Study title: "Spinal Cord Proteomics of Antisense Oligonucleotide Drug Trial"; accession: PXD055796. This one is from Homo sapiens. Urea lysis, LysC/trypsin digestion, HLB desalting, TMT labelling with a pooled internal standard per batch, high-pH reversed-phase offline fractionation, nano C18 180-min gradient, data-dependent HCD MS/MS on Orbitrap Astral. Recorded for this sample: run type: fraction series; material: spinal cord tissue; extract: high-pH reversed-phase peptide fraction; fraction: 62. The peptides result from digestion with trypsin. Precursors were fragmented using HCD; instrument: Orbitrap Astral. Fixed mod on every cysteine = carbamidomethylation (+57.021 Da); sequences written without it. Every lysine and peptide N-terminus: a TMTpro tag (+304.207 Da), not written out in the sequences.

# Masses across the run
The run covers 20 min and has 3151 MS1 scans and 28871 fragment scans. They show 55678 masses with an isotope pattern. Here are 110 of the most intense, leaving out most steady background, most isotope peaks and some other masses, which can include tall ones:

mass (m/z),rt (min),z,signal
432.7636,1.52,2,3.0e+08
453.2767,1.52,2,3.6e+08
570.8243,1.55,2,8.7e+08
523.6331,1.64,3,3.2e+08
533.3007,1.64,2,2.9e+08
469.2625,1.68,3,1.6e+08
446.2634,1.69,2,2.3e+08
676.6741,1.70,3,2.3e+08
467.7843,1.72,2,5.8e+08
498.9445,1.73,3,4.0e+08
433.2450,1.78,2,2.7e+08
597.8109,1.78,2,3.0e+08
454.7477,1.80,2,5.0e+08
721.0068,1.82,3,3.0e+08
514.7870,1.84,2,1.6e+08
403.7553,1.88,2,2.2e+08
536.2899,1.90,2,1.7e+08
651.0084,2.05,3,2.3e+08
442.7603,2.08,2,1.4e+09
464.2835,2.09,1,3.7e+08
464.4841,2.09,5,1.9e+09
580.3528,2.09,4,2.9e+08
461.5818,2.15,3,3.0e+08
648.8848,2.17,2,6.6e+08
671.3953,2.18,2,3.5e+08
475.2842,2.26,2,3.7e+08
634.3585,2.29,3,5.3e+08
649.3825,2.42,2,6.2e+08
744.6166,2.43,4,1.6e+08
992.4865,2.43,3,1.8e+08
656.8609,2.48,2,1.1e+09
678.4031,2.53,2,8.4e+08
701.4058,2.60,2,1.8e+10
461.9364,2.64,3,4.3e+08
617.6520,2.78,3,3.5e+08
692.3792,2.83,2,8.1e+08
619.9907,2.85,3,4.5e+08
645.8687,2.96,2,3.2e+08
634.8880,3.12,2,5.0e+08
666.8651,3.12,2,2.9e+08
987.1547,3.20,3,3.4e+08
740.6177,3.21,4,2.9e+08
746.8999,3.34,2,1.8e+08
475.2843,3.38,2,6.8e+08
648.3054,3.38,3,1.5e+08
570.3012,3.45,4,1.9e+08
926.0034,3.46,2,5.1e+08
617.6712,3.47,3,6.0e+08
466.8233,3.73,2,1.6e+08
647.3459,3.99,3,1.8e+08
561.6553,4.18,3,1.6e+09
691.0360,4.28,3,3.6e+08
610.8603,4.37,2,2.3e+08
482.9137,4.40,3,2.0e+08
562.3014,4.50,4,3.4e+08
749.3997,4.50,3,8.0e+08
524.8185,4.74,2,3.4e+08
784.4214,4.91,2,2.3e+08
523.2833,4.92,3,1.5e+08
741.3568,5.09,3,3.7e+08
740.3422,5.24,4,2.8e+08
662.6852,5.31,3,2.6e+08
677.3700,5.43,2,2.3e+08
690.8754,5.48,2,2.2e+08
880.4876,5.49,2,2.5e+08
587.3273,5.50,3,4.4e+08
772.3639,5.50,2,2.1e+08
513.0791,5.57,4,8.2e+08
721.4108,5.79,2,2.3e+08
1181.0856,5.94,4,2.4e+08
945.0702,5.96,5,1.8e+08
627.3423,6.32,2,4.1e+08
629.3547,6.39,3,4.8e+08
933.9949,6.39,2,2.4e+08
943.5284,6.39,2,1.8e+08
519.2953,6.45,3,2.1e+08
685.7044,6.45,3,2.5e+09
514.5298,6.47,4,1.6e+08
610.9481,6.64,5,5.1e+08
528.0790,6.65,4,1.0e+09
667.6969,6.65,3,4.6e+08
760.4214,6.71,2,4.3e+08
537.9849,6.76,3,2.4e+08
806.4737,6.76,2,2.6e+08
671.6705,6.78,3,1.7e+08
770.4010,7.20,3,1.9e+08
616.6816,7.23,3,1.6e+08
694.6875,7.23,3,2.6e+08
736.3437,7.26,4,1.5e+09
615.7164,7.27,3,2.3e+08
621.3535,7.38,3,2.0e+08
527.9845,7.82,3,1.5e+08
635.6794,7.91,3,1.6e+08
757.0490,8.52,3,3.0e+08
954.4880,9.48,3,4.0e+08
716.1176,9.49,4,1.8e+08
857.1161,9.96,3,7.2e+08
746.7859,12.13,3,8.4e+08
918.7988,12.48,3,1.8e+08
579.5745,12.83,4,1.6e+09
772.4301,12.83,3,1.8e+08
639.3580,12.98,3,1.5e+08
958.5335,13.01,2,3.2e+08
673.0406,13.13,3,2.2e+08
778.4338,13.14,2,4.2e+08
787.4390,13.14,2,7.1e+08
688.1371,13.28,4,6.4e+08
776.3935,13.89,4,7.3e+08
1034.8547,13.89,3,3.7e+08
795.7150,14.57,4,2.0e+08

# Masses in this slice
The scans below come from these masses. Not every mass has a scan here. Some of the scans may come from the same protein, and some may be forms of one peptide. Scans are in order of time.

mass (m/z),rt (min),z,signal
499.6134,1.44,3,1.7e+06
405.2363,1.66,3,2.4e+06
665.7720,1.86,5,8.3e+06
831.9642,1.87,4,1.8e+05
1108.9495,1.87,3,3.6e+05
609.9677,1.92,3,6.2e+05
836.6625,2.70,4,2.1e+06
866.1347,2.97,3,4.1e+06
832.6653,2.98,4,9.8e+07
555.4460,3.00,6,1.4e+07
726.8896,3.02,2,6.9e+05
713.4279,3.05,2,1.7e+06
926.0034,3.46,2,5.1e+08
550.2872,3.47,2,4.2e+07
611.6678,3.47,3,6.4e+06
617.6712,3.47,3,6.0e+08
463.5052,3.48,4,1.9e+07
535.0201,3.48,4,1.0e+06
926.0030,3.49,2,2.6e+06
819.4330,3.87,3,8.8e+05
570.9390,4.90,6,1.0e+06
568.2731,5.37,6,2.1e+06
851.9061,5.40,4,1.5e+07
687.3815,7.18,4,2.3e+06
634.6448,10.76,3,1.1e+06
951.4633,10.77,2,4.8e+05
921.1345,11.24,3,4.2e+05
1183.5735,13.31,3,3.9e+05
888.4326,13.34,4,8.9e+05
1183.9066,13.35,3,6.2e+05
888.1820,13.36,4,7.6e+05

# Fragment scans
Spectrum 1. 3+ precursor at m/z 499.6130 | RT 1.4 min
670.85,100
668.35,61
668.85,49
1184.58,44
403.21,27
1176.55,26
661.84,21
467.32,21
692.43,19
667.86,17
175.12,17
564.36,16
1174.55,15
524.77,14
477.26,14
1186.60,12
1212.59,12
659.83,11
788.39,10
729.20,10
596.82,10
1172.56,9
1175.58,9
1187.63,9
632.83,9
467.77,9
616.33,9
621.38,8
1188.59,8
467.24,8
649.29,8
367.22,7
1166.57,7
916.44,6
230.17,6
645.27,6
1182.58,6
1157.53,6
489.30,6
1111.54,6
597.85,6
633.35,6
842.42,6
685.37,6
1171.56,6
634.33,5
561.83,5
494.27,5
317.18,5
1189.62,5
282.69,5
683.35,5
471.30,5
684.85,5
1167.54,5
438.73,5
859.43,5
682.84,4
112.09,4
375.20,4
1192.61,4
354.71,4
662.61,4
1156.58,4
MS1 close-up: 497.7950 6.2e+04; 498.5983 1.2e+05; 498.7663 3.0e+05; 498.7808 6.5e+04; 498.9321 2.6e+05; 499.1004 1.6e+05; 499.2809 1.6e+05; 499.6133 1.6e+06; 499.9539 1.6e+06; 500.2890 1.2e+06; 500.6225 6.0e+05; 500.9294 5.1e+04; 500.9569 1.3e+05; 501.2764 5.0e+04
Fragment assignments: 564.36 -> y2 +P(ox)K | 282.69 -> y2^2 | 621.38 -> y3 +G | 692.43 -> y4 +A | 477.26 -> b2 +GD | 317.18 -> b3^2 +R | 403.21 -> b5^2 +GD | 438.73 -> b6^2 +A | 467.24 -> b7^2 +G | 616.33 -> b3-17 | 788.39 -> b5-17 | 859.43 -> b6-17 | 916.44 -> b7-17 | 112.09 -> R-17 immonium
Suggested sequence: GDRGDAGP(ox)K (probable, 90%)
Protein: Collagen alpha-1(I) chain (COL1A1, P02452)

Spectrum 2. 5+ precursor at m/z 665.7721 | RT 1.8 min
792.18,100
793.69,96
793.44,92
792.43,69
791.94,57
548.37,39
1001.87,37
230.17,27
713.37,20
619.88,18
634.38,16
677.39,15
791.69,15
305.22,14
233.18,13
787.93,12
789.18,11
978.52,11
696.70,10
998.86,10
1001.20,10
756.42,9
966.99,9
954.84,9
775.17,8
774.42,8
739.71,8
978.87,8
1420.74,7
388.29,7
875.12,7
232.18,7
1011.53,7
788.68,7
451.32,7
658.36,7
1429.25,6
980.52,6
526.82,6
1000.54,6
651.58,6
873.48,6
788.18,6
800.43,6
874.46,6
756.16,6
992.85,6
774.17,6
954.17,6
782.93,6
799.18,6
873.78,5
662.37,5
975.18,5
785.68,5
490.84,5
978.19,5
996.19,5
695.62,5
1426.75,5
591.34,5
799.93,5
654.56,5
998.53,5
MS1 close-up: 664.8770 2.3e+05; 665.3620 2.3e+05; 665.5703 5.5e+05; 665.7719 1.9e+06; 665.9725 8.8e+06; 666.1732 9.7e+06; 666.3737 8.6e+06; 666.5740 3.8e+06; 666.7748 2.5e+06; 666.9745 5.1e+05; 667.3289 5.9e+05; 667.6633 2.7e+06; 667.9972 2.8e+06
Fragment assignments: 451.32 -> y1 +K | 548.37 -> y2 +P | 490.84 -> y3^2 +K | 619.88 -> y5^2 +EE | 677.39 -> y6^2 +D | 634.38 -> y8^3 +KD | 526.82 -> b4^2 | 591.34 -> b5^2 +E | 1429.25 -> b14-17^2 | 662.37 -> p-17^5 | 305.22 -> tag ion
Suggested sequence: GEKEEENKDDEEKPK (probable, 90%)
Protein: Putative heat shock protein HSP 90-beta 2 (HSP90AB2P, Q58FF8)

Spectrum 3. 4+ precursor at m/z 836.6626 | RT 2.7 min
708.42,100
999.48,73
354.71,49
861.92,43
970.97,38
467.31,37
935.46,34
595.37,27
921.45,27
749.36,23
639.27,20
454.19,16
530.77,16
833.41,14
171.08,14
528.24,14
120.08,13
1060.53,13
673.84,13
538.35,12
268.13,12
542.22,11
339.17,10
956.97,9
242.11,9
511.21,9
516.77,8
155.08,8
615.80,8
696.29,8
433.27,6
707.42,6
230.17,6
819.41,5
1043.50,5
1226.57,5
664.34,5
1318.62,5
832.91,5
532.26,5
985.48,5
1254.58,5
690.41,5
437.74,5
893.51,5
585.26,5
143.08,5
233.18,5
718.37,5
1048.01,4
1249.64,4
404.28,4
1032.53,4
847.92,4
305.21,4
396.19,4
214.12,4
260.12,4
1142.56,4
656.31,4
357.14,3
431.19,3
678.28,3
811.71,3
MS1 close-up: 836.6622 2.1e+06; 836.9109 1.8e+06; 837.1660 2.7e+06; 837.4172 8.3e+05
Fragment assignments: none
Suggested sequence: no peptide assigned

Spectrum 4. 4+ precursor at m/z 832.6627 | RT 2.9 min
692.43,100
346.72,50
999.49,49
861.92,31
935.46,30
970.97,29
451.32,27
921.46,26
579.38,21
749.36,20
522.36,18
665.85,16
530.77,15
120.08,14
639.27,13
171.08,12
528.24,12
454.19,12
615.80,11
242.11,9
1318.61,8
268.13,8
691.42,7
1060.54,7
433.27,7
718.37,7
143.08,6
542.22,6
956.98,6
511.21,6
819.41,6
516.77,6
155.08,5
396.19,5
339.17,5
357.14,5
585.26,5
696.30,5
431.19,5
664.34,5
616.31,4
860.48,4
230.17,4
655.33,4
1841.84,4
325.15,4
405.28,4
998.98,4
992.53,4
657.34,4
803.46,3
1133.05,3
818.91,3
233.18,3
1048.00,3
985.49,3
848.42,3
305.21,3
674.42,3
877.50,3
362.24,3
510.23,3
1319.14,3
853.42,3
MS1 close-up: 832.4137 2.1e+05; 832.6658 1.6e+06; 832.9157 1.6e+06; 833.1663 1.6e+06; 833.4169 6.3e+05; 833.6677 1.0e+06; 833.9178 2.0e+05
Fragment assignments: 451.32 -> y1 +K | 522.36 -> y2 +A | 579.38 -> y3 +G | 692.43 -> y4 +P(ox) | 346.72 -> y4^2 | 877.50 -> y6 +GQ | 992.53 -> y7 +D | 665.85 -> y11^2 | 362.24 -> b1 +G | 433.27 -> b2 +A | 718.37 -> b5 +P(ox)GD | 1060.54 -> b8 +RGE | 530.77 -> b8^2 | 615.80 -> b10^2 +P(ox)G | 664.34 -> b11^2 +P | 749.36 -> b13^2 +P(ox)G | 861.92 -> b16^2 +PAG | 935.46 -> b17^2 +F | 970.97 -> b18^2 +A | 999.49 -> b19^2 +G | 1048.00 -> b20^2 +P | 1133.05 -> b22^2 +P(ox)G | 1318.61 -> b26^2 | 674.42 -> y4-18 | 803.46 -> y5-17 | 860.48 -> y6-17 | 657.34 -> y11-17^2 | 655.33 -> b11-18^2 | 853.42 -> b16-17^2 | 405.28 -> a2 | 143.08 -> internal P(ox)G-28 | 155.08 -> internal GP | 171.08 -> internal P(ox)G | 242.11 -> internal QP(ox) | 268.13 -> internal P(ox)GP | 325.15 -> internal GPP(ox)G | 339.17 -> internal P(ox)GPA | 357.14 -> internal AP(ox)GD | 396.19 -> internal P(ox)GPAG | 454.19 -> internal PP(ox)GAD | 511.21 -> internal PP(ox)GADG | 542.22 -> internal P(ox)GADGQ | 120.08 -> F immonium | 305.21 -> tag ion
Suggested sequence: GAP(ox)GDRGEP(ox)GPP(ox)GPAGFAGPP(ox)GADGQP(ox)GAK (favoured, 70%)
Protein: Collagen alpha-1(I) chain (COL1A1, P02452), if the peptide is right

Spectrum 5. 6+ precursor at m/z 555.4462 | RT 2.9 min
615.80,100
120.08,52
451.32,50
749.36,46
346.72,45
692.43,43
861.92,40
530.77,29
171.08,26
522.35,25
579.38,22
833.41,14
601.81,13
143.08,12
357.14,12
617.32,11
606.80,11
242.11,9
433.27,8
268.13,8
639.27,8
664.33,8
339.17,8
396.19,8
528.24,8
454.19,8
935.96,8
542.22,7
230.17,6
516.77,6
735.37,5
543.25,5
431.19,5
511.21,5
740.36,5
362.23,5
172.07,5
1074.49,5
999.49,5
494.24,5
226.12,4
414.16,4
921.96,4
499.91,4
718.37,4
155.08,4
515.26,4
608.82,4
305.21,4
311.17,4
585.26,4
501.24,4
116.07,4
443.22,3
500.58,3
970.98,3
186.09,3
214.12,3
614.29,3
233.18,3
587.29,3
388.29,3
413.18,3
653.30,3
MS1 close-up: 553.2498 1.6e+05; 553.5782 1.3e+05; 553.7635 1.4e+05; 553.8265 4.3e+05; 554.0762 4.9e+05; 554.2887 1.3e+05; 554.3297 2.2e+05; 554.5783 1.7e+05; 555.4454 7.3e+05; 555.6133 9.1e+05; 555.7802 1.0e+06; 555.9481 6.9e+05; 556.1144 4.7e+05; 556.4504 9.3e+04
Fragment assignments: 451.32 -> y1 +K | 522.35 -> y2 +A | 579.38 -> y3 +G | 692.43 -> y4 +P(ox) | 346.72 -> y4^2 | 617.32 -> y10^2 | 362.23 -> b1 +G | 433.27 -> b2 +A | 718.37 -> b5 +P(ox)GD | 530.77 -> b8^2 +RGE | 587.29 -> b9^2 +P(ox) | 615.80 -> b10^2 +G | 664.33 -> b11^2 +P | 749.36 -> b13^2 +P(ox)G | 833.41 -> b15^2 +PA | 861.92 -> b16^2 +G | 970.98 -> b18^2 +FA | 999.49 -> b19^2 +G | 608.82 -> y10-17^2 | 935.96 -> y18-17^2 | 606.80 -> b10-18^2 | 740.36 -> b13-18^2 | 143.08 -> internal P(ox)G-28 | 155.08 -> internal GP | 171.08 -> internal P(ox)G | 186.09 -> internal GQ | 214.12 -> internal QP(ox)-28 | 226.12 -> internal GPA | 242.11 -> internal QP(ox) | 268.13 -> internal P(ox)GP | 339.17 -> internal P(ox)GPA | 357.14 -> internal AP(ox)GD | 396.19 -> internal P(ox)GPAG | 414.16 -> internal DGQP(ox) | 454.19 -> internal PP(ox)GAD | 501.24 -> internal PAGFAG | 511.21 -> internal PP(ox)GADG | 542.22 -> internal P(ox)GADGQ | 543.25 -> internal P(ox)GPAGF | 120.08 -> F immonium | 305.21 -> tag ion
Suggested sequence: GAP(ox)GDRGEP(ox)GPP(ox)GPAGFAGPP(ox)GADGQP(ox)GAK (favoured, 70%)
Protein: Collagen alpha-1(I) chain (COL1A1, P02452), if the peptide is right

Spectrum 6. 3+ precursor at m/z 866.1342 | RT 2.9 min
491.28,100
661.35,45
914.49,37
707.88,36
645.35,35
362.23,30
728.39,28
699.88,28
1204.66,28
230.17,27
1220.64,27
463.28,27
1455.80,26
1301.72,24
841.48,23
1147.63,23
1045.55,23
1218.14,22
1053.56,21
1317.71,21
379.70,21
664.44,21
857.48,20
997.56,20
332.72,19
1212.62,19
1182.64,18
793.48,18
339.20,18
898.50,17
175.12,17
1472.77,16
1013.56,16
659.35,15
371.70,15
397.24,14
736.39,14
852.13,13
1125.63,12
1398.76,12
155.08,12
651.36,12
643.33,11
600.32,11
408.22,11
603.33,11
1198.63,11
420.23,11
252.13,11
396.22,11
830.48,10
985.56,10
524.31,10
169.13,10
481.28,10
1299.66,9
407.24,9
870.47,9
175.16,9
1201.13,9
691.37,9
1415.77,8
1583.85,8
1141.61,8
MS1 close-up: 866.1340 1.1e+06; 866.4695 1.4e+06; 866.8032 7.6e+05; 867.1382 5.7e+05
Fragment assignments: 175.12 -> y1 +R | 664.44 -> y3 +GK | 332.72 -> y3^2 | 793.48 -> y4 +E | 397.24 -> y4^2 | 1147.63 -> y8 | 1204.66 -> y9 +G | 1301.72 -> y10 +P | 651.36 -> y10^2 | 1398.76 -> y11 +P | 699.88 -> y11^2 | 1455.80 -> y12 +G | 728.39 -> y12^2 | 1583.85 -> y13 +Q | 870.47 -> y15^2 +GV | 1053.56 -> y19^2 | 362.23 -> b1 +G | 491.28 -> b2 +E | 661.35 -> b4 +P(ox)G | 914.49 -> b7 +PVG | 1013.56 -> b8 +V | 1141.61 -> b9 +Q | 1198.63 -> b10 +G | 481.28 -> y6-18^2 | 691.37 -> y11-17^2 | 643.33 -> b4-18 | 463.28 -> a2 | 985.56 -> a8 | 155.08 -> internal GP | 252.13 -> internal GPP
Suggested sequence: GEP(ox)GPVGVQGPPGPAGEEGKR (favoured, 70%)
Protein: Collagen alpha-1(I) chain (COL1A1, P02452), if the peptide is right

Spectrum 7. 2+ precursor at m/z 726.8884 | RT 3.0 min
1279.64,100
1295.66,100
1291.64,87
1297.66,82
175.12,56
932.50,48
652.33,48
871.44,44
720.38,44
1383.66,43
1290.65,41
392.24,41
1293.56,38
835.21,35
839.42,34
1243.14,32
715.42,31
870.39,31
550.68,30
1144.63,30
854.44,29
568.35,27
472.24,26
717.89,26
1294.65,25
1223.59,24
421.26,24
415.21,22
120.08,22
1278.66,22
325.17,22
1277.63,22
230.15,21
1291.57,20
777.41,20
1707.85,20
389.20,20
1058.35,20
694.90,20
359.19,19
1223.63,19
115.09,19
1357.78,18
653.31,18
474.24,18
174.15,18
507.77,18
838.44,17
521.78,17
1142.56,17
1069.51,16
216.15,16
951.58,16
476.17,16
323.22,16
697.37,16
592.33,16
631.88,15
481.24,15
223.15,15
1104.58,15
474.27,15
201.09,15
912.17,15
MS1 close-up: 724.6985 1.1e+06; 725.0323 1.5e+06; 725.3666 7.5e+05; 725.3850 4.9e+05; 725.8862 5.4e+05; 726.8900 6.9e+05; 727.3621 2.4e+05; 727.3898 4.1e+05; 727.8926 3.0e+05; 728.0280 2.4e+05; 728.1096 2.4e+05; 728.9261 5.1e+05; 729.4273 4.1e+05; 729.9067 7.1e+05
Fragment assignments: 175.12 -> y1 +R | 932.50 -> y9 | 392.24 -> b1 +S | 592.33 -> b3 +EA | 720.38 -> b4 +Q | 777.41 -> b5 +G | 1278.66 -> b10 | 717.89 -> p-18^2 | 120.08 -> F immonium
Suggested sequence: SEAQGPSAFVR (secure, 99%)
Protein: Inositol-trisphosphate 3-kinase B (ITPKB, P27987)

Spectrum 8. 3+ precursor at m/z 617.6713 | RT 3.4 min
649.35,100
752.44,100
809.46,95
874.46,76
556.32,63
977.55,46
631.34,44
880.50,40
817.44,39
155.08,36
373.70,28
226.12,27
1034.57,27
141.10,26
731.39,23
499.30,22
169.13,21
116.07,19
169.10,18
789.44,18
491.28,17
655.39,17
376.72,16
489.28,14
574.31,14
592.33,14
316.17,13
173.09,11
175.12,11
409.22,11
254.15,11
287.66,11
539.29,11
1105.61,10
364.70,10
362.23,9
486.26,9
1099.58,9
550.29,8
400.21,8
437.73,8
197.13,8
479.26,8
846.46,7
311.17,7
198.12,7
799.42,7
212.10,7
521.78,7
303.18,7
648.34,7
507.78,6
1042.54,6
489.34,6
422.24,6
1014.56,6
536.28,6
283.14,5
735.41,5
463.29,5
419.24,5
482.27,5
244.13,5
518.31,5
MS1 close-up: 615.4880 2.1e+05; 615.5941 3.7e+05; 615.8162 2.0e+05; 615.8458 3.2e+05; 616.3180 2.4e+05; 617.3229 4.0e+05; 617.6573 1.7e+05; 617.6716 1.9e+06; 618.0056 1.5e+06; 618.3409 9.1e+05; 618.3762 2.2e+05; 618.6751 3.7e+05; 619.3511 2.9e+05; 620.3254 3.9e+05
Fragment assignments: 175.12 -> y1 +R | 303.18 -> y3 +GA | 499.30 -> y5 +PV | 556.32 -> y6 +G | 655.39 -> y7 +V | 752.44 -> y8 +P | 376.72 -> y8^2 | 809.46 -> y9 +G | 880.50 -> y10 +A | 977.55 -> y11 +P | 489.28 -> y11^2 | 1034.57 -> y12 +G | 1105.61 -> y13 +A | 362.23 -> b1 +G | 491.28 -> b2 +E | 592.33 -> b3 +T | 649.35 -> b4 +G | 817.44 -> b6 +PA | 874.46 -> b7 +G | 1042.54 -> b9 +PA | 482.27 -> y5-17 | 539.29 -> y6-17 | 735.41 -> y8-17 | 574.31 -> b3-18 | 631.34 -> b4-18 | 799.42 -> b6-18 | 463.29 -> a2 | 789.44 -> a6 | 846.46 -> a7 | 141.10 -> internal PA-28 | 155.08 -> internal GP | 169.10 -> internal PA | 169.13 -> internal PV-28 | 197.13 -> internal PV | 226.12 -> internal GPA | 254.15 -> internal GPV | 283.14 -> internal GPAG | 311.17 -> internal GPVG | 422.24 -> internal PAGPV | 479.26 -> internal PAGPVG
Suggested sequence: GETGPAGPAGPVGPVGAR (secure, 99%)
Protein: Collagen alpha-1(I) chain (COL1A1, P02452)

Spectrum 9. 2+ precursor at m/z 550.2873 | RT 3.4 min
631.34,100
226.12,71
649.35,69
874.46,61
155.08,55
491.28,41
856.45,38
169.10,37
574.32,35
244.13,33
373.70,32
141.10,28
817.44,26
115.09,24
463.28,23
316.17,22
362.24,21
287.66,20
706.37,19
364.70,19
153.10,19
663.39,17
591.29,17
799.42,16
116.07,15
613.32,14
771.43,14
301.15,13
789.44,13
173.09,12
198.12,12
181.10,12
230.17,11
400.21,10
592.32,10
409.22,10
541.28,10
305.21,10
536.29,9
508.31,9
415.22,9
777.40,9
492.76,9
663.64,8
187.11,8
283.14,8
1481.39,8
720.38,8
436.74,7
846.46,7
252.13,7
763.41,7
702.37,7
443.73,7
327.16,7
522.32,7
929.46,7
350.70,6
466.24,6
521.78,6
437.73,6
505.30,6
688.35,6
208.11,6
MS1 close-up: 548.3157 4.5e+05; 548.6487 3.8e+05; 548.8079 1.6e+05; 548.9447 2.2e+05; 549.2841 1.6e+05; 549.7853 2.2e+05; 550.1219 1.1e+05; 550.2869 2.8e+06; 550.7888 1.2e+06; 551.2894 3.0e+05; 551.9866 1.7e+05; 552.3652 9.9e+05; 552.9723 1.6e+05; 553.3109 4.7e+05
Fragment assignments: 244.13 -> y3 +PAG | 301.15 -> y4 +G | 362.24 -> b1 +G | 702.37 -> b5 | 799.42 -> b6 +P | 856.45 -> b7 +G | 226.12 -> y3-18 | 283.14 -> y4-18 | 771.43 -> a6 | 541.28 -> p-18^2 | 305.21 -> tag ion
Suggested sequence: GDAGPPGPAG (favoured, 65%)
Protein: Collagen alpha-1(I) chain (COL1A1, P02452), if the peptide is right

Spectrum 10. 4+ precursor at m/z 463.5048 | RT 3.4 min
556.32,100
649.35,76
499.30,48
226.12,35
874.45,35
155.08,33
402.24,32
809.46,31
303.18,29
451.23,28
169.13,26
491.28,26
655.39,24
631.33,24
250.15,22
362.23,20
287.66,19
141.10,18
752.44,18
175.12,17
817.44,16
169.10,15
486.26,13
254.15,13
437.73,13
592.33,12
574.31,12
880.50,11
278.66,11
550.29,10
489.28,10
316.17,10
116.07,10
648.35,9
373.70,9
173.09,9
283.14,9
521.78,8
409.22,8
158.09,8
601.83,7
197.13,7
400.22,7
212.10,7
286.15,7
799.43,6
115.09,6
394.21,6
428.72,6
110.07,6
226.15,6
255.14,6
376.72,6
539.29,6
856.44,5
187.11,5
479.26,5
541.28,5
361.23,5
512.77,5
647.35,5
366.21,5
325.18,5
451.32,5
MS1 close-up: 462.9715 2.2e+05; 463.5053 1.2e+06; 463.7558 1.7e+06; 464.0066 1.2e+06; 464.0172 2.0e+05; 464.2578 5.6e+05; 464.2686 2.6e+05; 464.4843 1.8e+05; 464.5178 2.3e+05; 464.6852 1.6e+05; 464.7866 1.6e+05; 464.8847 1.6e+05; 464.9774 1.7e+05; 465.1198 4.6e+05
The same neutral mass as scan 8, in a different charge state and at about the same time. Shared peaks include scan 8's y5, y6, y7, y8, y8^2, y9, y10 and y11^2.
Fragment assignments: 175.12 -> y1 +R | 303.18 -> y3 +GA | 402.24 -> y4 +V | 499.30 -> y5 +P | 250.15 -> y5^2 | 556.32 -> y6 +G | 655.39 -> y7 +V | 752.44 -> y8 +P | 376.72 -> y8^2 | 809.46 -> y9 +G | 880.50 -> y10 +A | 489.28 -> y11^2 +P | 601.83 -> y14^2 +PAG | 362.23 -> b1 +G | 491.28 -> b2 +E | 592.33 -> b3 +T | 649.35 -> b4 +G | 817.44 -> b6 +PA | 874.45 -> b7 +G | 158.09 -> y1-17 | 286.15 -> y3-17 | 539.29 -> y6-17 | 574.31 -> b3-18 | 631.33 -> b4-18 | 799.43 -> b6-18 | 856.44 -> b7-18 | 141.10 -> internal PA-28 | 155.08 -> internal GP | 169.10 -> internal PA | 169.13 -> internal PV-28 | 197.13 -> internal PV | 226.12 -> internal GPA | 254.15 -> internal GPV | 283.14 -> internal GPAG | 451.23 -> internal PAGPAG | 479.26 -> internal PAGPVG
Suggested sequence: GETGPAGPAGPVGPVGAR (secure, 99%)
Protein: Collagen alpha-1(I) chain (COL1A1, P02452)

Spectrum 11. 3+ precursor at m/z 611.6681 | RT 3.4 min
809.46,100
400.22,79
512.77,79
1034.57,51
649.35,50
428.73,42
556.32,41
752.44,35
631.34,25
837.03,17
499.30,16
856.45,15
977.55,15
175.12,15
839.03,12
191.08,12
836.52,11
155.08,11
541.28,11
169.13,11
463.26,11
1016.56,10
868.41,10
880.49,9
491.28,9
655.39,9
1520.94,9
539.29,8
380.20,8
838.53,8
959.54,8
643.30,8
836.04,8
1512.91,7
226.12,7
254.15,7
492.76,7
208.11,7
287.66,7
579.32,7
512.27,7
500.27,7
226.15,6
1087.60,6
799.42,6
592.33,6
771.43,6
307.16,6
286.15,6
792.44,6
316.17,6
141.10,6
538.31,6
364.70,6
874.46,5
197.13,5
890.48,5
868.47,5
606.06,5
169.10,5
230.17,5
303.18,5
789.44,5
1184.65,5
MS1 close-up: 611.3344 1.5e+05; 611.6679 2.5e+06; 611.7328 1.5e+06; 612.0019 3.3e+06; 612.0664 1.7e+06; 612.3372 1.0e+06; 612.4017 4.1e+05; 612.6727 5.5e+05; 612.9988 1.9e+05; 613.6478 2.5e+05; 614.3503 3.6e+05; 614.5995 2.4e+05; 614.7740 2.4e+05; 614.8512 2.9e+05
Fragment assignments: none
Suggested sequence: not identified

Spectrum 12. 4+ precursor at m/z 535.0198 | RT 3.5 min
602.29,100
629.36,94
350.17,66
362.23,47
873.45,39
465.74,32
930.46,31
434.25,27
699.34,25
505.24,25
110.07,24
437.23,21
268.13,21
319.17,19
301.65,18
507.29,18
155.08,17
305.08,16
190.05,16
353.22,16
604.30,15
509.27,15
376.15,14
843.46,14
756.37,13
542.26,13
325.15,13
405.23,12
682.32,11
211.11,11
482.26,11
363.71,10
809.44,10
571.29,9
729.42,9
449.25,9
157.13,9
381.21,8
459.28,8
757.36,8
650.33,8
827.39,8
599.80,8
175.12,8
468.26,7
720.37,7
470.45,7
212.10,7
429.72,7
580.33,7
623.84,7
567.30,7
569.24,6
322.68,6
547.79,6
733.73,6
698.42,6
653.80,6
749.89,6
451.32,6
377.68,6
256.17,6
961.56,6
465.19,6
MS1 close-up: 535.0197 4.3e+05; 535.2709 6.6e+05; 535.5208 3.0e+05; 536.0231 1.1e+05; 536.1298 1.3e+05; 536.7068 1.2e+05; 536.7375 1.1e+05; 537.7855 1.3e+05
Fragment assignments: 175.12 -> y1 +R | 319.17 -> y3 +SG | 505.24 -> y5 +GE | 602.29 -> y6 +P | 301.65 -> y6^2 | 699.34 -> y7 +P | 350.17 -> y7^2 | 756.37 -> y8 +G | 827.39 -> y9 +A | 604.30 -> y13^2 | 362.23 -> b1 +G | 459.28 -> b2 +P | 629.36 -> b4 +P(ox)G | 873.45 -> b6 +PM(ox) | 930.46 -> b7 +G | 682.32 -> y7-17 | 809.44 -> b6-64 | 155.08 -> internal GP | 211.11 -> internal PP(ox) | 268.13 -> internal PP(ox)G | 325.15 -> internal GPP(ox)G | 381.21 -> internal PP(ox)GL | 509.27 -> internal PP(ox)GLAG | 569.24 -> internal PP(ox)GPM(ox)G
Suggested sequence: GPP(ox)GPM(ox)GPP(ox)GLAGPPGESGR (uncertain, 60%); GPP(ox)GPM(ox)GP(ox)PGLAGPPGESGR (outside chance, 5%); GPP(ox)GP(ox)MGPP(ox)GLAGPPGESGR (outside chance, 5%)
Protein: Collagen alpha-1(I) chain (COL1A1, P02452), if the peptide is right

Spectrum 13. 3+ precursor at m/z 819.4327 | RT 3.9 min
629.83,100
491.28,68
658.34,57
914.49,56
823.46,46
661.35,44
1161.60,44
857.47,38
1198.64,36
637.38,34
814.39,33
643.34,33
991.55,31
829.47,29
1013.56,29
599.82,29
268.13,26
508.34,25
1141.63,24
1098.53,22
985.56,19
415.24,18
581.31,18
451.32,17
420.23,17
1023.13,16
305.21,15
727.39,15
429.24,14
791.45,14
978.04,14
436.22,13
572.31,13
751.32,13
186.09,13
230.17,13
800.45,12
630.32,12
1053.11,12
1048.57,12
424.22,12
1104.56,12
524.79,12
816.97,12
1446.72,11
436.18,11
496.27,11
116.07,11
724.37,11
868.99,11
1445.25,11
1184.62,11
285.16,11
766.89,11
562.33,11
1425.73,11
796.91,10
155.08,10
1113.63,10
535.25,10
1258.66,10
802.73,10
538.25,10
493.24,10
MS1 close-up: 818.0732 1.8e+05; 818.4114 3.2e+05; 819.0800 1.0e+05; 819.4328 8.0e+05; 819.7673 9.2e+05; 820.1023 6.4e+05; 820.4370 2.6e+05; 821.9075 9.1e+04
Fragment assignments: 451.32 -> y1 +K | 508.34 -> y2 +G | 637.38 -> y3 +E | 823.46 -> y5 +GE | 991.55 -> y7 +PA | 496.27 -> y7^2 | 1048.57 -> y8 +G | 524.79 -> y8^2 | 1161.60 -> y9 +P(ox) | 581.31 -> y9^2 | 1258.66 -> y10 +P | 629.83 -> y10^2 | 658.34 -> y11^2 +G | 491.28 -> b2 +GE | 661.35 -> b4 +P(ox)G | 857.47 -> b6 +PV | 914.49 -> b7 +G | 1013.56 -> b8 +V | 1141.63 -> b9 +Q | 1198.64 -> b10 +G | 572.31 -> y9-18^2 | 1425.73 -> y12-18 | 643.34 -> b4-18 | 829.47 -> a6 | 155.08 -> internal GP | 186.09 -> internal QG | 268.13 -> internal P(ox)GP | 285.16 -> internal GVQ | 424.22 -> internal P(ox)GPVG | 436.22 -> internal PP(ox)GPA | 493.24 -> internal PP(ox)GPAG | 305.21 -> tag ion
Suggested sequence: GEP(ox)GPVGVQGPP(ox)GPAGEEGK (favoured, 75%)
Protein: Collagen alpha-1(I) chain (COL1A1, P02452), if the peptide is right

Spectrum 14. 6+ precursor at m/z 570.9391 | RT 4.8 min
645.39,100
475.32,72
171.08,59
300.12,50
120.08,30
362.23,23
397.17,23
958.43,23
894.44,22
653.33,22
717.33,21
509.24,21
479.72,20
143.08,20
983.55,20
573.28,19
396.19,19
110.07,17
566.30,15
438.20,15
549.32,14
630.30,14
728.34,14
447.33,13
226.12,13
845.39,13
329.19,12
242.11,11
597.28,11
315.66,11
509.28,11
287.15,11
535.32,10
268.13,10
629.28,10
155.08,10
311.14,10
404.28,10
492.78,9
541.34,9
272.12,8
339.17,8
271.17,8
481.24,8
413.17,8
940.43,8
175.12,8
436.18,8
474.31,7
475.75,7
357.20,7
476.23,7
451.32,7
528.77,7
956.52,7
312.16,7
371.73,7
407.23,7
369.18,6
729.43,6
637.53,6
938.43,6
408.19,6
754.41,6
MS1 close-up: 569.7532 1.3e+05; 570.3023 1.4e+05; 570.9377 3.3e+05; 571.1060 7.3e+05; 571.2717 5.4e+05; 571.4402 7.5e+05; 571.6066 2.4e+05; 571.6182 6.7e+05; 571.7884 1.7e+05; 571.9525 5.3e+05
Fragment assignments: 175.12 -> y1 +R | 329.19 -> y3 +GP | 476.23 -> y4 +M(ox) | 573.28 -> y5 +P | 287.15 -> y5^2 | 630.30 -> y6 +G | 315.66 -> y6^2 | 717.33 -> y7 +S | 845.39 -> y9 +GA | 958.43 -> y10 +P(ox) | 479.72 -> y10^2 | 629.28 -> y13^2 +P(ox)GE | 362.23 -> b1 +G | 475.32 -> b2 +L | 645.39 -> b4 +P(ox)G | 983.55 -> b8 | 509.28 -> y5-64 | 566.30 -> y6-64 | 653.33 -> y7-64 | 894.44 -> y10-64 | 940.43 -> y10-18 | 597.28 -> y13-64^2 | 447.33 -> a2 | 143.08 -> internal P(ox)G-28 | 155.08 -> internal GP | 171.08 -> internal P(ox)G | 226.12 -> internal PQ | 242.11 -> internal P(ox)GA | 268.13 -> internal P(ox)GP | 300.12 -> internal P(ox)GE | 339.17 -> internal PP(ox)GA | 396.19 -> internal P(ox)GPQ | 397.17 -> internal PP(ox)GE | 413.17 -> internal P(ox)GEP(ox) | 438.20 -> internal P(ox)GPP(ox)G | 509.24 -> internal P(ox)GPP(ox)GA | 120.08 -> F immonium
Suggested sequence: GLP(ox)GPP(ox)GAP(ox)GPQGFQGPP(ox)GEP(ox)GEP(ox)GASGPM(ox)GPR (outside chance, 30%)
Protein: Collagen alpha-1(I) chain (COL1A1, P02452), if the peptide is right

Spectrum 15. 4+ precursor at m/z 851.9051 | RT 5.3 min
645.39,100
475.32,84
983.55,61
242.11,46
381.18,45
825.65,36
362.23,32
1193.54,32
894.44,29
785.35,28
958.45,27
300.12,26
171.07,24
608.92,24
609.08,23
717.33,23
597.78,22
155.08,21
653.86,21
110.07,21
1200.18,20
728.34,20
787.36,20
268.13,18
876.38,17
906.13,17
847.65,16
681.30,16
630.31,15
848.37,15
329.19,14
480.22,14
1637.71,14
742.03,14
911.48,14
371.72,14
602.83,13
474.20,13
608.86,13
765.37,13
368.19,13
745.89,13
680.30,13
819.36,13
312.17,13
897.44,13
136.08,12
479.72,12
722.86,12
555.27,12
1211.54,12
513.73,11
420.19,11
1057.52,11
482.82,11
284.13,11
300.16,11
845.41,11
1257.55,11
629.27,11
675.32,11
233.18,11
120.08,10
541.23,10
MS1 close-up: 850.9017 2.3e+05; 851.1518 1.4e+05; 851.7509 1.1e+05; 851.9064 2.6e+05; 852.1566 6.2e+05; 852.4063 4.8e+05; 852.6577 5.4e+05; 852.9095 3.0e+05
Fragment assignments: 329.19 -> y3 +GPR | 630.31 -> y6 +GPM(ox) | 717.33 -> y7 +S | 958.45 -> y10 +P(ox)GA | 479.72 -> y10^2 | 1257.55 -> y13 +P(ox)GE | 629.27 -> y13^2 | 1637.71 -> y17 | 819.36 -> y17^2 | 1211.54 -> y25^2 | 362.23 -> b1 +G | 475.32 -> b2 +L | 645.39 -> b4 +P(ox)G | 983.55 -> b8 | 312.17 -> y3-17 | 894.44 -> y10-64 | 1193.54 -> y13-64 | 787.36 -> y17-64^2 | 847.65 -> p-17^4 | 242.11 -> internal P(ox)GA | 268.13 -> internal P(ox)GP | 284.13 -> internal PGE | 300.12 -> internal GEP(ox) | 381.18 -> internal P(ox)GPP(ox) | 541.23 -> internal P(ox)GEP(ox)GA | 120.08 -> F immonium | 480.22 -> y10^2 M+1
Suggested sequence: GLP(ox)GPP(ox)GAP(ox)GPQGFQGPPGEP(ox)GEP(ox)GASGPM(ox)GPR (outside chance, 25%); GLP(ox)GPP(ox)GAP(ox)GPQGFQGPPGEP(ox)GEP(ox)GASGP(ox)MGPR (outside chance, 10%)
Protein: Collagen alpha-1(I) chain (COL1A1, P02452), if the peptide is right

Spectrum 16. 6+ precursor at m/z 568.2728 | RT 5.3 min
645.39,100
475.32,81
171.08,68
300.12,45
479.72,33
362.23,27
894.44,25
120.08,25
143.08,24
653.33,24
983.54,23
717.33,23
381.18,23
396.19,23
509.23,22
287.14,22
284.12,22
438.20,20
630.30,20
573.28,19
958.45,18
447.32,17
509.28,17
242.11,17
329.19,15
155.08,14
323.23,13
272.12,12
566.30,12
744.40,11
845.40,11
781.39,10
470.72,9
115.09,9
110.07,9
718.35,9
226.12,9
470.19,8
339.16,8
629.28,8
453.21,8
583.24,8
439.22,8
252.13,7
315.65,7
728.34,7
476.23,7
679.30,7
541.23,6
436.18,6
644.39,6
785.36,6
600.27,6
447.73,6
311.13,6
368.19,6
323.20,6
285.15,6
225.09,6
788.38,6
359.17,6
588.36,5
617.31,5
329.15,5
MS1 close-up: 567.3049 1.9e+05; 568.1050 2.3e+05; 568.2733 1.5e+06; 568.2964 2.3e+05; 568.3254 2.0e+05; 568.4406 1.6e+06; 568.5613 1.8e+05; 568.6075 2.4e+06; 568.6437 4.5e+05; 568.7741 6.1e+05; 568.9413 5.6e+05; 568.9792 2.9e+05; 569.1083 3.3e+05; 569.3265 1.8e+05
Fragment assignments: 329.19 -> y3 +GPR | 476.23 -> y4 +M(ox) | 573.28 -> y5 +P | 287.14 -> y5^2 | 630.30 -> y6 +G | 315.65 -> y6^2 | 717.33 -> y7 +S | 359.17 -> y7^2 | 788.38 -> y8 +A | 845.40 -> y9 +G | 958.45 -> y10 +P(ox) | 479.72 -> y10^2 | 629.28 -> y13^2 +P(ox)GE | 362.23 -> b1 +G | 475.32 -> b2 +L | 588.36 -> b3 +P(ox) | 645.39 -> b4 +G | 983.54 -> b8 | 509.28 -> y5-64 | 566.30 -> y6-64 | 653.33 -> y7-64 | 781.39 -> y9-64 | 894.44 -> y10-64 | 447.73 -> y10-64^2 | 470.72 -> y10-18^2 | 447.32 -> a2 | 143.08 -> internal P(ox)G-28 | 155.08 -> internal GP | 171.08 -> internal P(ox)G | 226.12 -> internal PQ | 242.11 -> internal P(ox)GA | 252.13 -> internal GPP | 284.12 -> internal PGE | 300.12 -> internal GEP(ox) | 329.15 -> internal P(ox)GAS | 339.16 -> internal PP(ox)GA | 381.18 -> internal P(ox)GPP(ox) | 396.19 -> internal P(ox)GPQ | 438.20 -> internal P(ox)GPP(ox)G | 453.21 -> internal P(ox)GPQG | 470.19 -> internal P(ox)GEP(ox)G | 509.23 -> internal P(ox)GPP(ox)GA | 600.27 -> internal P(ox)GPQGF | 120.08 -> F immonium
Suggested sequence: GLP(ox)GPP(ox)GAP(ox)GPQGFQGPPGEP(ox)GEP(ox)GASGPM(ox)GPR (outside chance, 15%); GLP(ox)GPP(ox)GAPGPQGFQGPP(ox)GEP(ox)GEP(ox)GASGPM(ox)GPR (outside chance, 15%)
Protein: Collagen alpha-1(I) chain (COL1A1, P02452), if the peptide is right

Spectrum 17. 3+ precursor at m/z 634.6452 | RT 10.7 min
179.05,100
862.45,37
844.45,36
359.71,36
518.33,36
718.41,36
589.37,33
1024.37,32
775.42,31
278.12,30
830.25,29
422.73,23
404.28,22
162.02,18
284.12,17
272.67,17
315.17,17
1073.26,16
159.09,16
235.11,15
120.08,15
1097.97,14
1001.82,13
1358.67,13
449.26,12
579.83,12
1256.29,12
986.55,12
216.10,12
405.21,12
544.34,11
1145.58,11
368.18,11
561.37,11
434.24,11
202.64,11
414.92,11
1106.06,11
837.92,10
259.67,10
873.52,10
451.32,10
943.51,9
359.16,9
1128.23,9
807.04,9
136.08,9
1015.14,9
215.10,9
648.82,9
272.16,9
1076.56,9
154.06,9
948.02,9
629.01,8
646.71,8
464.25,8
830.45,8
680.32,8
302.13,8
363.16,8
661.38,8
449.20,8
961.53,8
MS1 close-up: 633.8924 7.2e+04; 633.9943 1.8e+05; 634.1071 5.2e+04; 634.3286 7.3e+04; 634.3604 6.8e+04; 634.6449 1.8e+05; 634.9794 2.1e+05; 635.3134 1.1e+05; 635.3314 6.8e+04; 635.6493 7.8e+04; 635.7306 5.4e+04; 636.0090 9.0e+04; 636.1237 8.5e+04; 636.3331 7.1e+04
Fragment assignments: 179.05 -> y1 +C | 278.12 -> y2 +V | 404.28 -> b1 +V | 518.33 -> b2 +N | 589.37 -> b3 +A | 718.41 -> b4 +E | 775.42 -> b5 +G | 862.45 -> b6 +S | 961.53 -> b7 +V | 1076.56 -> b8 +D | 844.45 -> b6-18 | 943.51 -> b7-18 | 1145.58 -> b9-18 | 561.37 -> a3 | 215.10 -> internal VD | 216.10 -> internal SQ | 235.11 -> internal FS | 284.12 -> internal SVD-18 | 302.13 -> internal SVD | 315.17 -> internal SQV | 359.16 -> internal GSVD | 363.16 -> internal FSQ | 449.20 -> internal DSVF | 120.08 -> F immonium
Suggested sequence: VNAEGSVDSVFSQVC (secure, 99%)
Protein: Adenylate kinase isoenzyme 1 (AK1, P00568)

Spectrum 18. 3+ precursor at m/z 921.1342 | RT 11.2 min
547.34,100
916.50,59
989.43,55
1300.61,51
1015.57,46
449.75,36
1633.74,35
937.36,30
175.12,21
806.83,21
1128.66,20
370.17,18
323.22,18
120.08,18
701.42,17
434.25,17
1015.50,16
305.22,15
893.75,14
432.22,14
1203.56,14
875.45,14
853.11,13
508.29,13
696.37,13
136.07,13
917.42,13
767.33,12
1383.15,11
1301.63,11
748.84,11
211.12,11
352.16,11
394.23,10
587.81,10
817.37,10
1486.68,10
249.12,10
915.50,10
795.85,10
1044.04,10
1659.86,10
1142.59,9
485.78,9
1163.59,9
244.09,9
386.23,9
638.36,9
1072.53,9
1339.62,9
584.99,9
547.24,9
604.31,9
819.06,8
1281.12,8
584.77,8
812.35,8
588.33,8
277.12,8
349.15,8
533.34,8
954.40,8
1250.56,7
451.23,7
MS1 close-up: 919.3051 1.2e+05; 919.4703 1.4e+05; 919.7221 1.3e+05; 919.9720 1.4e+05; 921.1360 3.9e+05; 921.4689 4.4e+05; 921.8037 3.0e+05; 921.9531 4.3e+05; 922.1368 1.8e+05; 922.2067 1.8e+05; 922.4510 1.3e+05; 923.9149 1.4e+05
Fragment assignments: 175.12 -> y1 +R | 432.22 -> y3 +QE | 547.24 -> y4 +D | 989.43 -> y8 | 1203.56 -> y10 +TL | 1300.61 -> y11 +P | 1486.68 -> y13 +EG | 1633.74 -> y14 +F | 817.37 -> y14^2 | 434.25 -> b1 +E | 547.34 -> b2 +L | 701.42 -> b4 +PG | 916.50 -> b6 +SQ | 1015.57 -> b7 +V | 1128.66 -> b8 +I | 1339.62 -> y12-18 | 244.09 -> internal DQ | 249.12 -> internal FE-28 | 277.12 -> internal FE | 370.17 -> internal PGSQ | 120.08 -> F immonium
Suggested sequence: ELPGSQVIFEGPTLGQQEDQER (secure, 99%)
Protein: Na(+)/citrate cotransporter (SLC13A5, Q86YT5)

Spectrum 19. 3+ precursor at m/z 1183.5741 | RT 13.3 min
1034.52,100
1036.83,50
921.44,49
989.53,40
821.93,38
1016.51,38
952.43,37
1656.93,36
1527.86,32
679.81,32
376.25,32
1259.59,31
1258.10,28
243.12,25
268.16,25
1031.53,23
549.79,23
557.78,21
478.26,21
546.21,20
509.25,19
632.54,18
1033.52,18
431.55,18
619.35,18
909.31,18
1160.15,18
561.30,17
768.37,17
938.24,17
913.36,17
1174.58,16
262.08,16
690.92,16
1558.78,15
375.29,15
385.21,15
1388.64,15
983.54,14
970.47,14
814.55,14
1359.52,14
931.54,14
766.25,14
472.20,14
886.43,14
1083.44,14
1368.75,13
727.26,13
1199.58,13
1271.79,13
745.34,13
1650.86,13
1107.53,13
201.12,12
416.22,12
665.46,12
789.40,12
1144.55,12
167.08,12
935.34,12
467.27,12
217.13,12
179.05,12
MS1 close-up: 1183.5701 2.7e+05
Fragment assignments: 416.22 -> y4 | 1016.51 -> y9 | 1144.55 -> y11 +GA | 1259.59 -> y12 +D | 1388.64 -> y13 +E | 1258.10 -> y24^2 | 376.25 -> b1 +A | 921.44 -> b6 | 1034.52 -> b7 +I | 1527.86 -> b12 | 789.40 -> b5-18 | 268.16 -> internal PAV
Suggested sequence: ACSPSNIPAVIITDMGTQEDGALEETQGSPR (probable, 90%)
Protein: Inositol-trisphosphate 3-kinase B (ITPKB, P27987)

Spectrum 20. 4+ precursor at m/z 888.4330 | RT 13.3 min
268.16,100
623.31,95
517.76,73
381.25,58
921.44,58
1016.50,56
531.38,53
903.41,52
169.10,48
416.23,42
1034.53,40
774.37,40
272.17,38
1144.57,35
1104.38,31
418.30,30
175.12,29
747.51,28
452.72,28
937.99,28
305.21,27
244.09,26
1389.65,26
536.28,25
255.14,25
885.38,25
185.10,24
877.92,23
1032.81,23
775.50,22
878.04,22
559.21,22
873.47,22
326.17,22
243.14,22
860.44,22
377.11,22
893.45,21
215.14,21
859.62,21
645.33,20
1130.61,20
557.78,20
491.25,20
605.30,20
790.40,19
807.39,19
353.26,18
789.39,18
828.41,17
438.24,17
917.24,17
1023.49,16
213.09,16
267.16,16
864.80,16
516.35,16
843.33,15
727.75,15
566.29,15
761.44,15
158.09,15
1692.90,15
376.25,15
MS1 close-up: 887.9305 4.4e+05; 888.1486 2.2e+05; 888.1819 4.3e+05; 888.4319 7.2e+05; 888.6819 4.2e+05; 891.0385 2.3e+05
Fragment assignments: 175.12 -> y1 +R | 272.17 -> y2 +P | 416.23 -> y4 +GS | 645.33 -> y6 +TQ | 774.37 -> y7 +E | 903.41 -> y8 +E | 1016.50 -> y9 +L | 1144.57 -> y11 +GA | 376.25 -> b1 +A | 536.28 -> b2 +C | 623.31 -> b3 +S | 807.39 -> b5 +PS | 921.44 -> b6 +N | 1034.53 -> b7 +I | 158.09 -> y1-17 | 255.14 -> y2-17 | 605.30 -> b3-18 | 789.39 -> b5-18 | 893.45 -> a6 | 244.09 -> internal DGA | 268.16 -> internal PAV | 381.25 -> internal IPAV | 305.21 -> tag ion
Suggested sequence: ACSPSNIPAVIITDMGTQEDGALEETQGSPR as its M+2 isotope (probable, 90%)
Protein: Inositol-trisphosphate 3-kinase B (ITPKB, P27987)

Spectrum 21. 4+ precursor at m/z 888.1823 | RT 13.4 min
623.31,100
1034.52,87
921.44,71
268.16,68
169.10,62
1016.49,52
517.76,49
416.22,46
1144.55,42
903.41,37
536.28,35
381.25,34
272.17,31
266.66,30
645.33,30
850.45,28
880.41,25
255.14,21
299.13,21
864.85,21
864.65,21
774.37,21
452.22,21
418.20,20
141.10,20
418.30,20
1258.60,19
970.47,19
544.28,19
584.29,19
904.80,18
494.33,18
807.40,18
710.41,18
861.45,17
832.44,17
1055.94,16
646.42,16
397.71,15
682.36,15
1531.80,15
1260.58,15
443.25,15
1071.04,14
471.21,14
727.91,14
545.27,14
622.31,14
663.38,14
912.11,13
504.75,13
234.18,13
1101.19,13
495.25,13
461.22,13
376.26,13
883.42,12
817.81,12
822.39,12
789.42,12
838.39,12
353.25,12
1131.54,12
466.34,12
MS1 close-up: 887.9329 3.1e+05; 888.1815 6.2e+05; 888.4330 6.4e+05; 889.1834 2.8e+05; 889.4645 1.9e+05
Fragment assignments: 272.17 -> y2 +PR | 416.22 -> y4 +GS | 544.28 -> y5 +Q | 645.33 -> y6 +T | 774.37 -> y7 +E | 903.41 -> y8 +E | 452.22 -> y8^2 | 1016.49 -> y9 +L | 1144.55 -> y11 +GA | 376.26 -> b1 +A | 536.28 -> b2 +C | 623.31 -> b3 +S | 807.40 -> b5 +PS | 921.44 -> b6 +N | 1034.52 -> b7 +I | 255.14 -> y2-17 | 883.42 -> p-18^4 | 141.10 -> internal PA-28 | 169.10 -> internal PA | 268.16 -> internal PAV | 299.13 -> internal PSN | 381.25 -> internal IPAV | 443.25 -> internal IITD | 494.33 -> internal PAVII
Suggested sequence: ACSPSNIPAVIITDMGTQEDGALEETQGSPR as its M+1 isotope (probable, 90%)
Protein: Inositol-trisphosphate 3-kinase B (ITPKB, P27987)

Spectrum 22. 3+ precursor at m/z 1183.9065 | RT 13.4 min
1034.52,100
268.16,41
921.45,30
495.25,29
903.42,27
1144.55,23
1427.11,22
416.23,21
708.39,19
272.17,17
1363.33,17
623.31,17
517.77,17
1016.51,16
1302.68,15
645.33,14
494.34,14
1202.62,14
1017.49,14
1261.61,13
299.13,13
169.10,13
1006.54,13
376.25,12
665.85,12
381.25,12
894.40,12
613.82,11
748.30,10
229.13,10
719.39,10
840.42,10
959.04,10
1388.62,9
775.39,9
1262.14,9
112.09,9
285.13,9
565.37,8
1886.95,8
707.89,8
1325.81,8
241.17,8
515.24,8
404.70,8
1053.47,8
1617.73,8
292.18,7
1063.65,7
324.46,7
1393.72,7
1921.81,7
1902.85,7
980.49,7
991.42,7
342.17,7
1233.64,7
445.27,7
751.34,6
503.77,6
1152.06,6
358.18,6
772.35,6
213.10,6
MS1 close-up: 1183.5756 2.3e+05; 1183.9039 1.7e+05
Fragment assignments: 272.17 -> y2 +PR | 416.23 -> y4 +GS | 645.33 -> y6 +TQ | 903.42 -> y8 +EE | 1016.51 -> y9 +L | 1144.55 -> y11 +GA | 1388.62 -> y13 +ED | 1617.73 -> y15 +TQ | 376.25 -> b1 +A | 623.31 -> b3 +CS | 921.45 -> b6 +PSN | 1034.52 -> b7 +I | 1202.62 -> b9 +PA | 342.17 -> y3-17 | 894.40 -> y17-18^2 | 1902.85 -> y18-18 | 1017.49 -> b7-17 | 1006.54 -> a7 | 169.10 -> internal PA | 268.16 -> internal PAV | 299.13 -> internal PSN | 381.25 -> internal IPAV | 494.34 -> internal PAVII | 112.09 -> R-17 immonium
Suggested sequence: ACSPSNIPAVIITDMGTQEDGALEETQGSPR as its M+1 isotope (probable, 90%)
Protein: Inositol-trisphosphate 3-kinase B (ITPKB, P27987)

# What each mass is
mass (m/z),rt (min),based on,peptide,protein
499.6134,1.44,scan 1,GDRGDAGP(ox)K,COL1A1
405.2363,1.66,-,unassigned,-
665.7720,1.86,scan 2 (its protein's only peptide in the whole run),GEKEEENKDDEEKPK,HSP90AB2P (rests on one peptide)
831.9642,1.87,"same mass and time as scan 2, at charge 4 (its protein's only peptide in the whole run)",GEKEEENKDDEEKPK,HSP90AB2P (rests on one peptide)
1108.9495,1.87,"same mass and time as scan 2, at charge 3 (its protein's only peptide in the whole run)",GEKEEENKDDEEKPK,HSP90AB2P (rests on one peptide)
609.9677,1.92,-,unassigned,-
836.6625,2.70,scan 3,unassigned,-
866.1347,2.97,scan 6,GEP(ox)GPVGVQGPPGPAGEEGKR (uncertain),"COL1A1, if the peptide is right"
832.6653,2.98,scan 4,GAP(ox)GDRGEP(ox)GPP(ox)GPAGFAGPP(ox)GADGQP(ox)GAK (uncertain),"COL1A1, if the peptide is right"
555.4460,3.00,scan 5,GAP(ox)GDRGEP(ox)GPP(ox)GPAGFAGPP(ox)GADGQP(ox)GAK (uncertain),"COL1A1, if the peptide is right"
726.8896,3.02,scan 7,SEAQGPSAFVR,ITPKB
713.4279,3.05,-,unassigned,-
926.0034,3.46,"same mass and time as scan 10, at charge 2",GETGPAGPAGPVGPVGAR,COL1A1
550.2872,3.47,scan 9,GDAGPPGPAG (uncertain),"COL1A1, if the peptide is right"
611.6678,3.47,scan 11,unassigned,-
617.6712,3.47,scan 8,GETGPAGPAGPVGPVGAR,COL1A1
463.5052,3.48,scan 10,GETGPAGPAGPVGPVGAR,COL1A1
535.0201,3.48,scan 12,GPP(ox)GPM(ox)GPP(ox)GLAGPPGESGR (uncertain),"COL1A1, if the peptide is right"
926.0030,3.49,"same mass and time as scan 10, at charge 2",GETGPAGPAGPVGPVGAR,COL1A1
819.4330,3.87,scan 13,GEP(ox)GPVGVQGPP(ox)GPAGEEGK (uncertain),"COL1A1, if the peptide is right"
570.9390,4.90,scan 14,GLP(ox)GPP(ox)GAP(ox)GPQGFQGPP(ox)GEP(ox)GEP(ox)GASGPM(ox)GPR (only a guess),"COL1A1, if the peptide is right"
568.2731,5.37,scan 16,GLP(ox)GPP(ox)GAP(ox)GPQGFQGPPGEP(ox)GEP(ox)GASGPM(ox)GPR (only a guess),"COL1A1, if the peptide is right"
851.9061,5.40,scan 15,GLP(ox)GPP(ox)GAP(ox)GPQGFQGPPGEP(ox)GEP(ox)GASGPM(ox)GPR (only a guess),"COL1A1, if the peptide is right"
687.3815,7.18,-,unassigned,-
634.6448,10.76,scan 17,VNAEGSVDSVFSQVC,AK1
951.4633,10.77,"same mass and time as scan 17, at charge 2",VNAEGSVDSVFSQVC,AK1
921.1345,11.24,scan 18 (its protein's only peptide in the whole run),ELPGSQVIFEGPTLGQQEDQER,SLC13A5 (rests on one peptide)
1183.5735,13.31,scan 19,ACSPSNIPAVIITDMGTQEDGALEETQGSPR,ITPKB
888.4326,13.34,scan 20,ACSPSNIPAVIITDMGTQEDGALEETQGSPR as its M+2 isotope,ITPKB
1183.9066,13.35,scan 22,ACSPSNIPAVIITDMGTQEDGALEETQGSPR as its M+1 isotope,ITPKB
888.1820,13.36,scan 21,ACSPSNIPAVIITDMGTQEDGALEETQGSPR as its M+1 isotope,ITPKB

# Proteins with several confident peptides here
- Scans 1, 8 and 10: 2 peptides of Collagen alpha-1(I) chain (COL1A1, P02452). These scans cover residues 743-751 and 1067-1084 of its 1464 residues. Scans 4, 5, 6, 9, 12, 13, 14, 15 and 16 may belong here too.
- Scans 7, 19, 20, 21 and 22: 2 peptides of Inositol-trisphosphate 3-kinase B (ITPKB, P27987). These scans cover residues 246-256 and 560-590 of its 946 residues.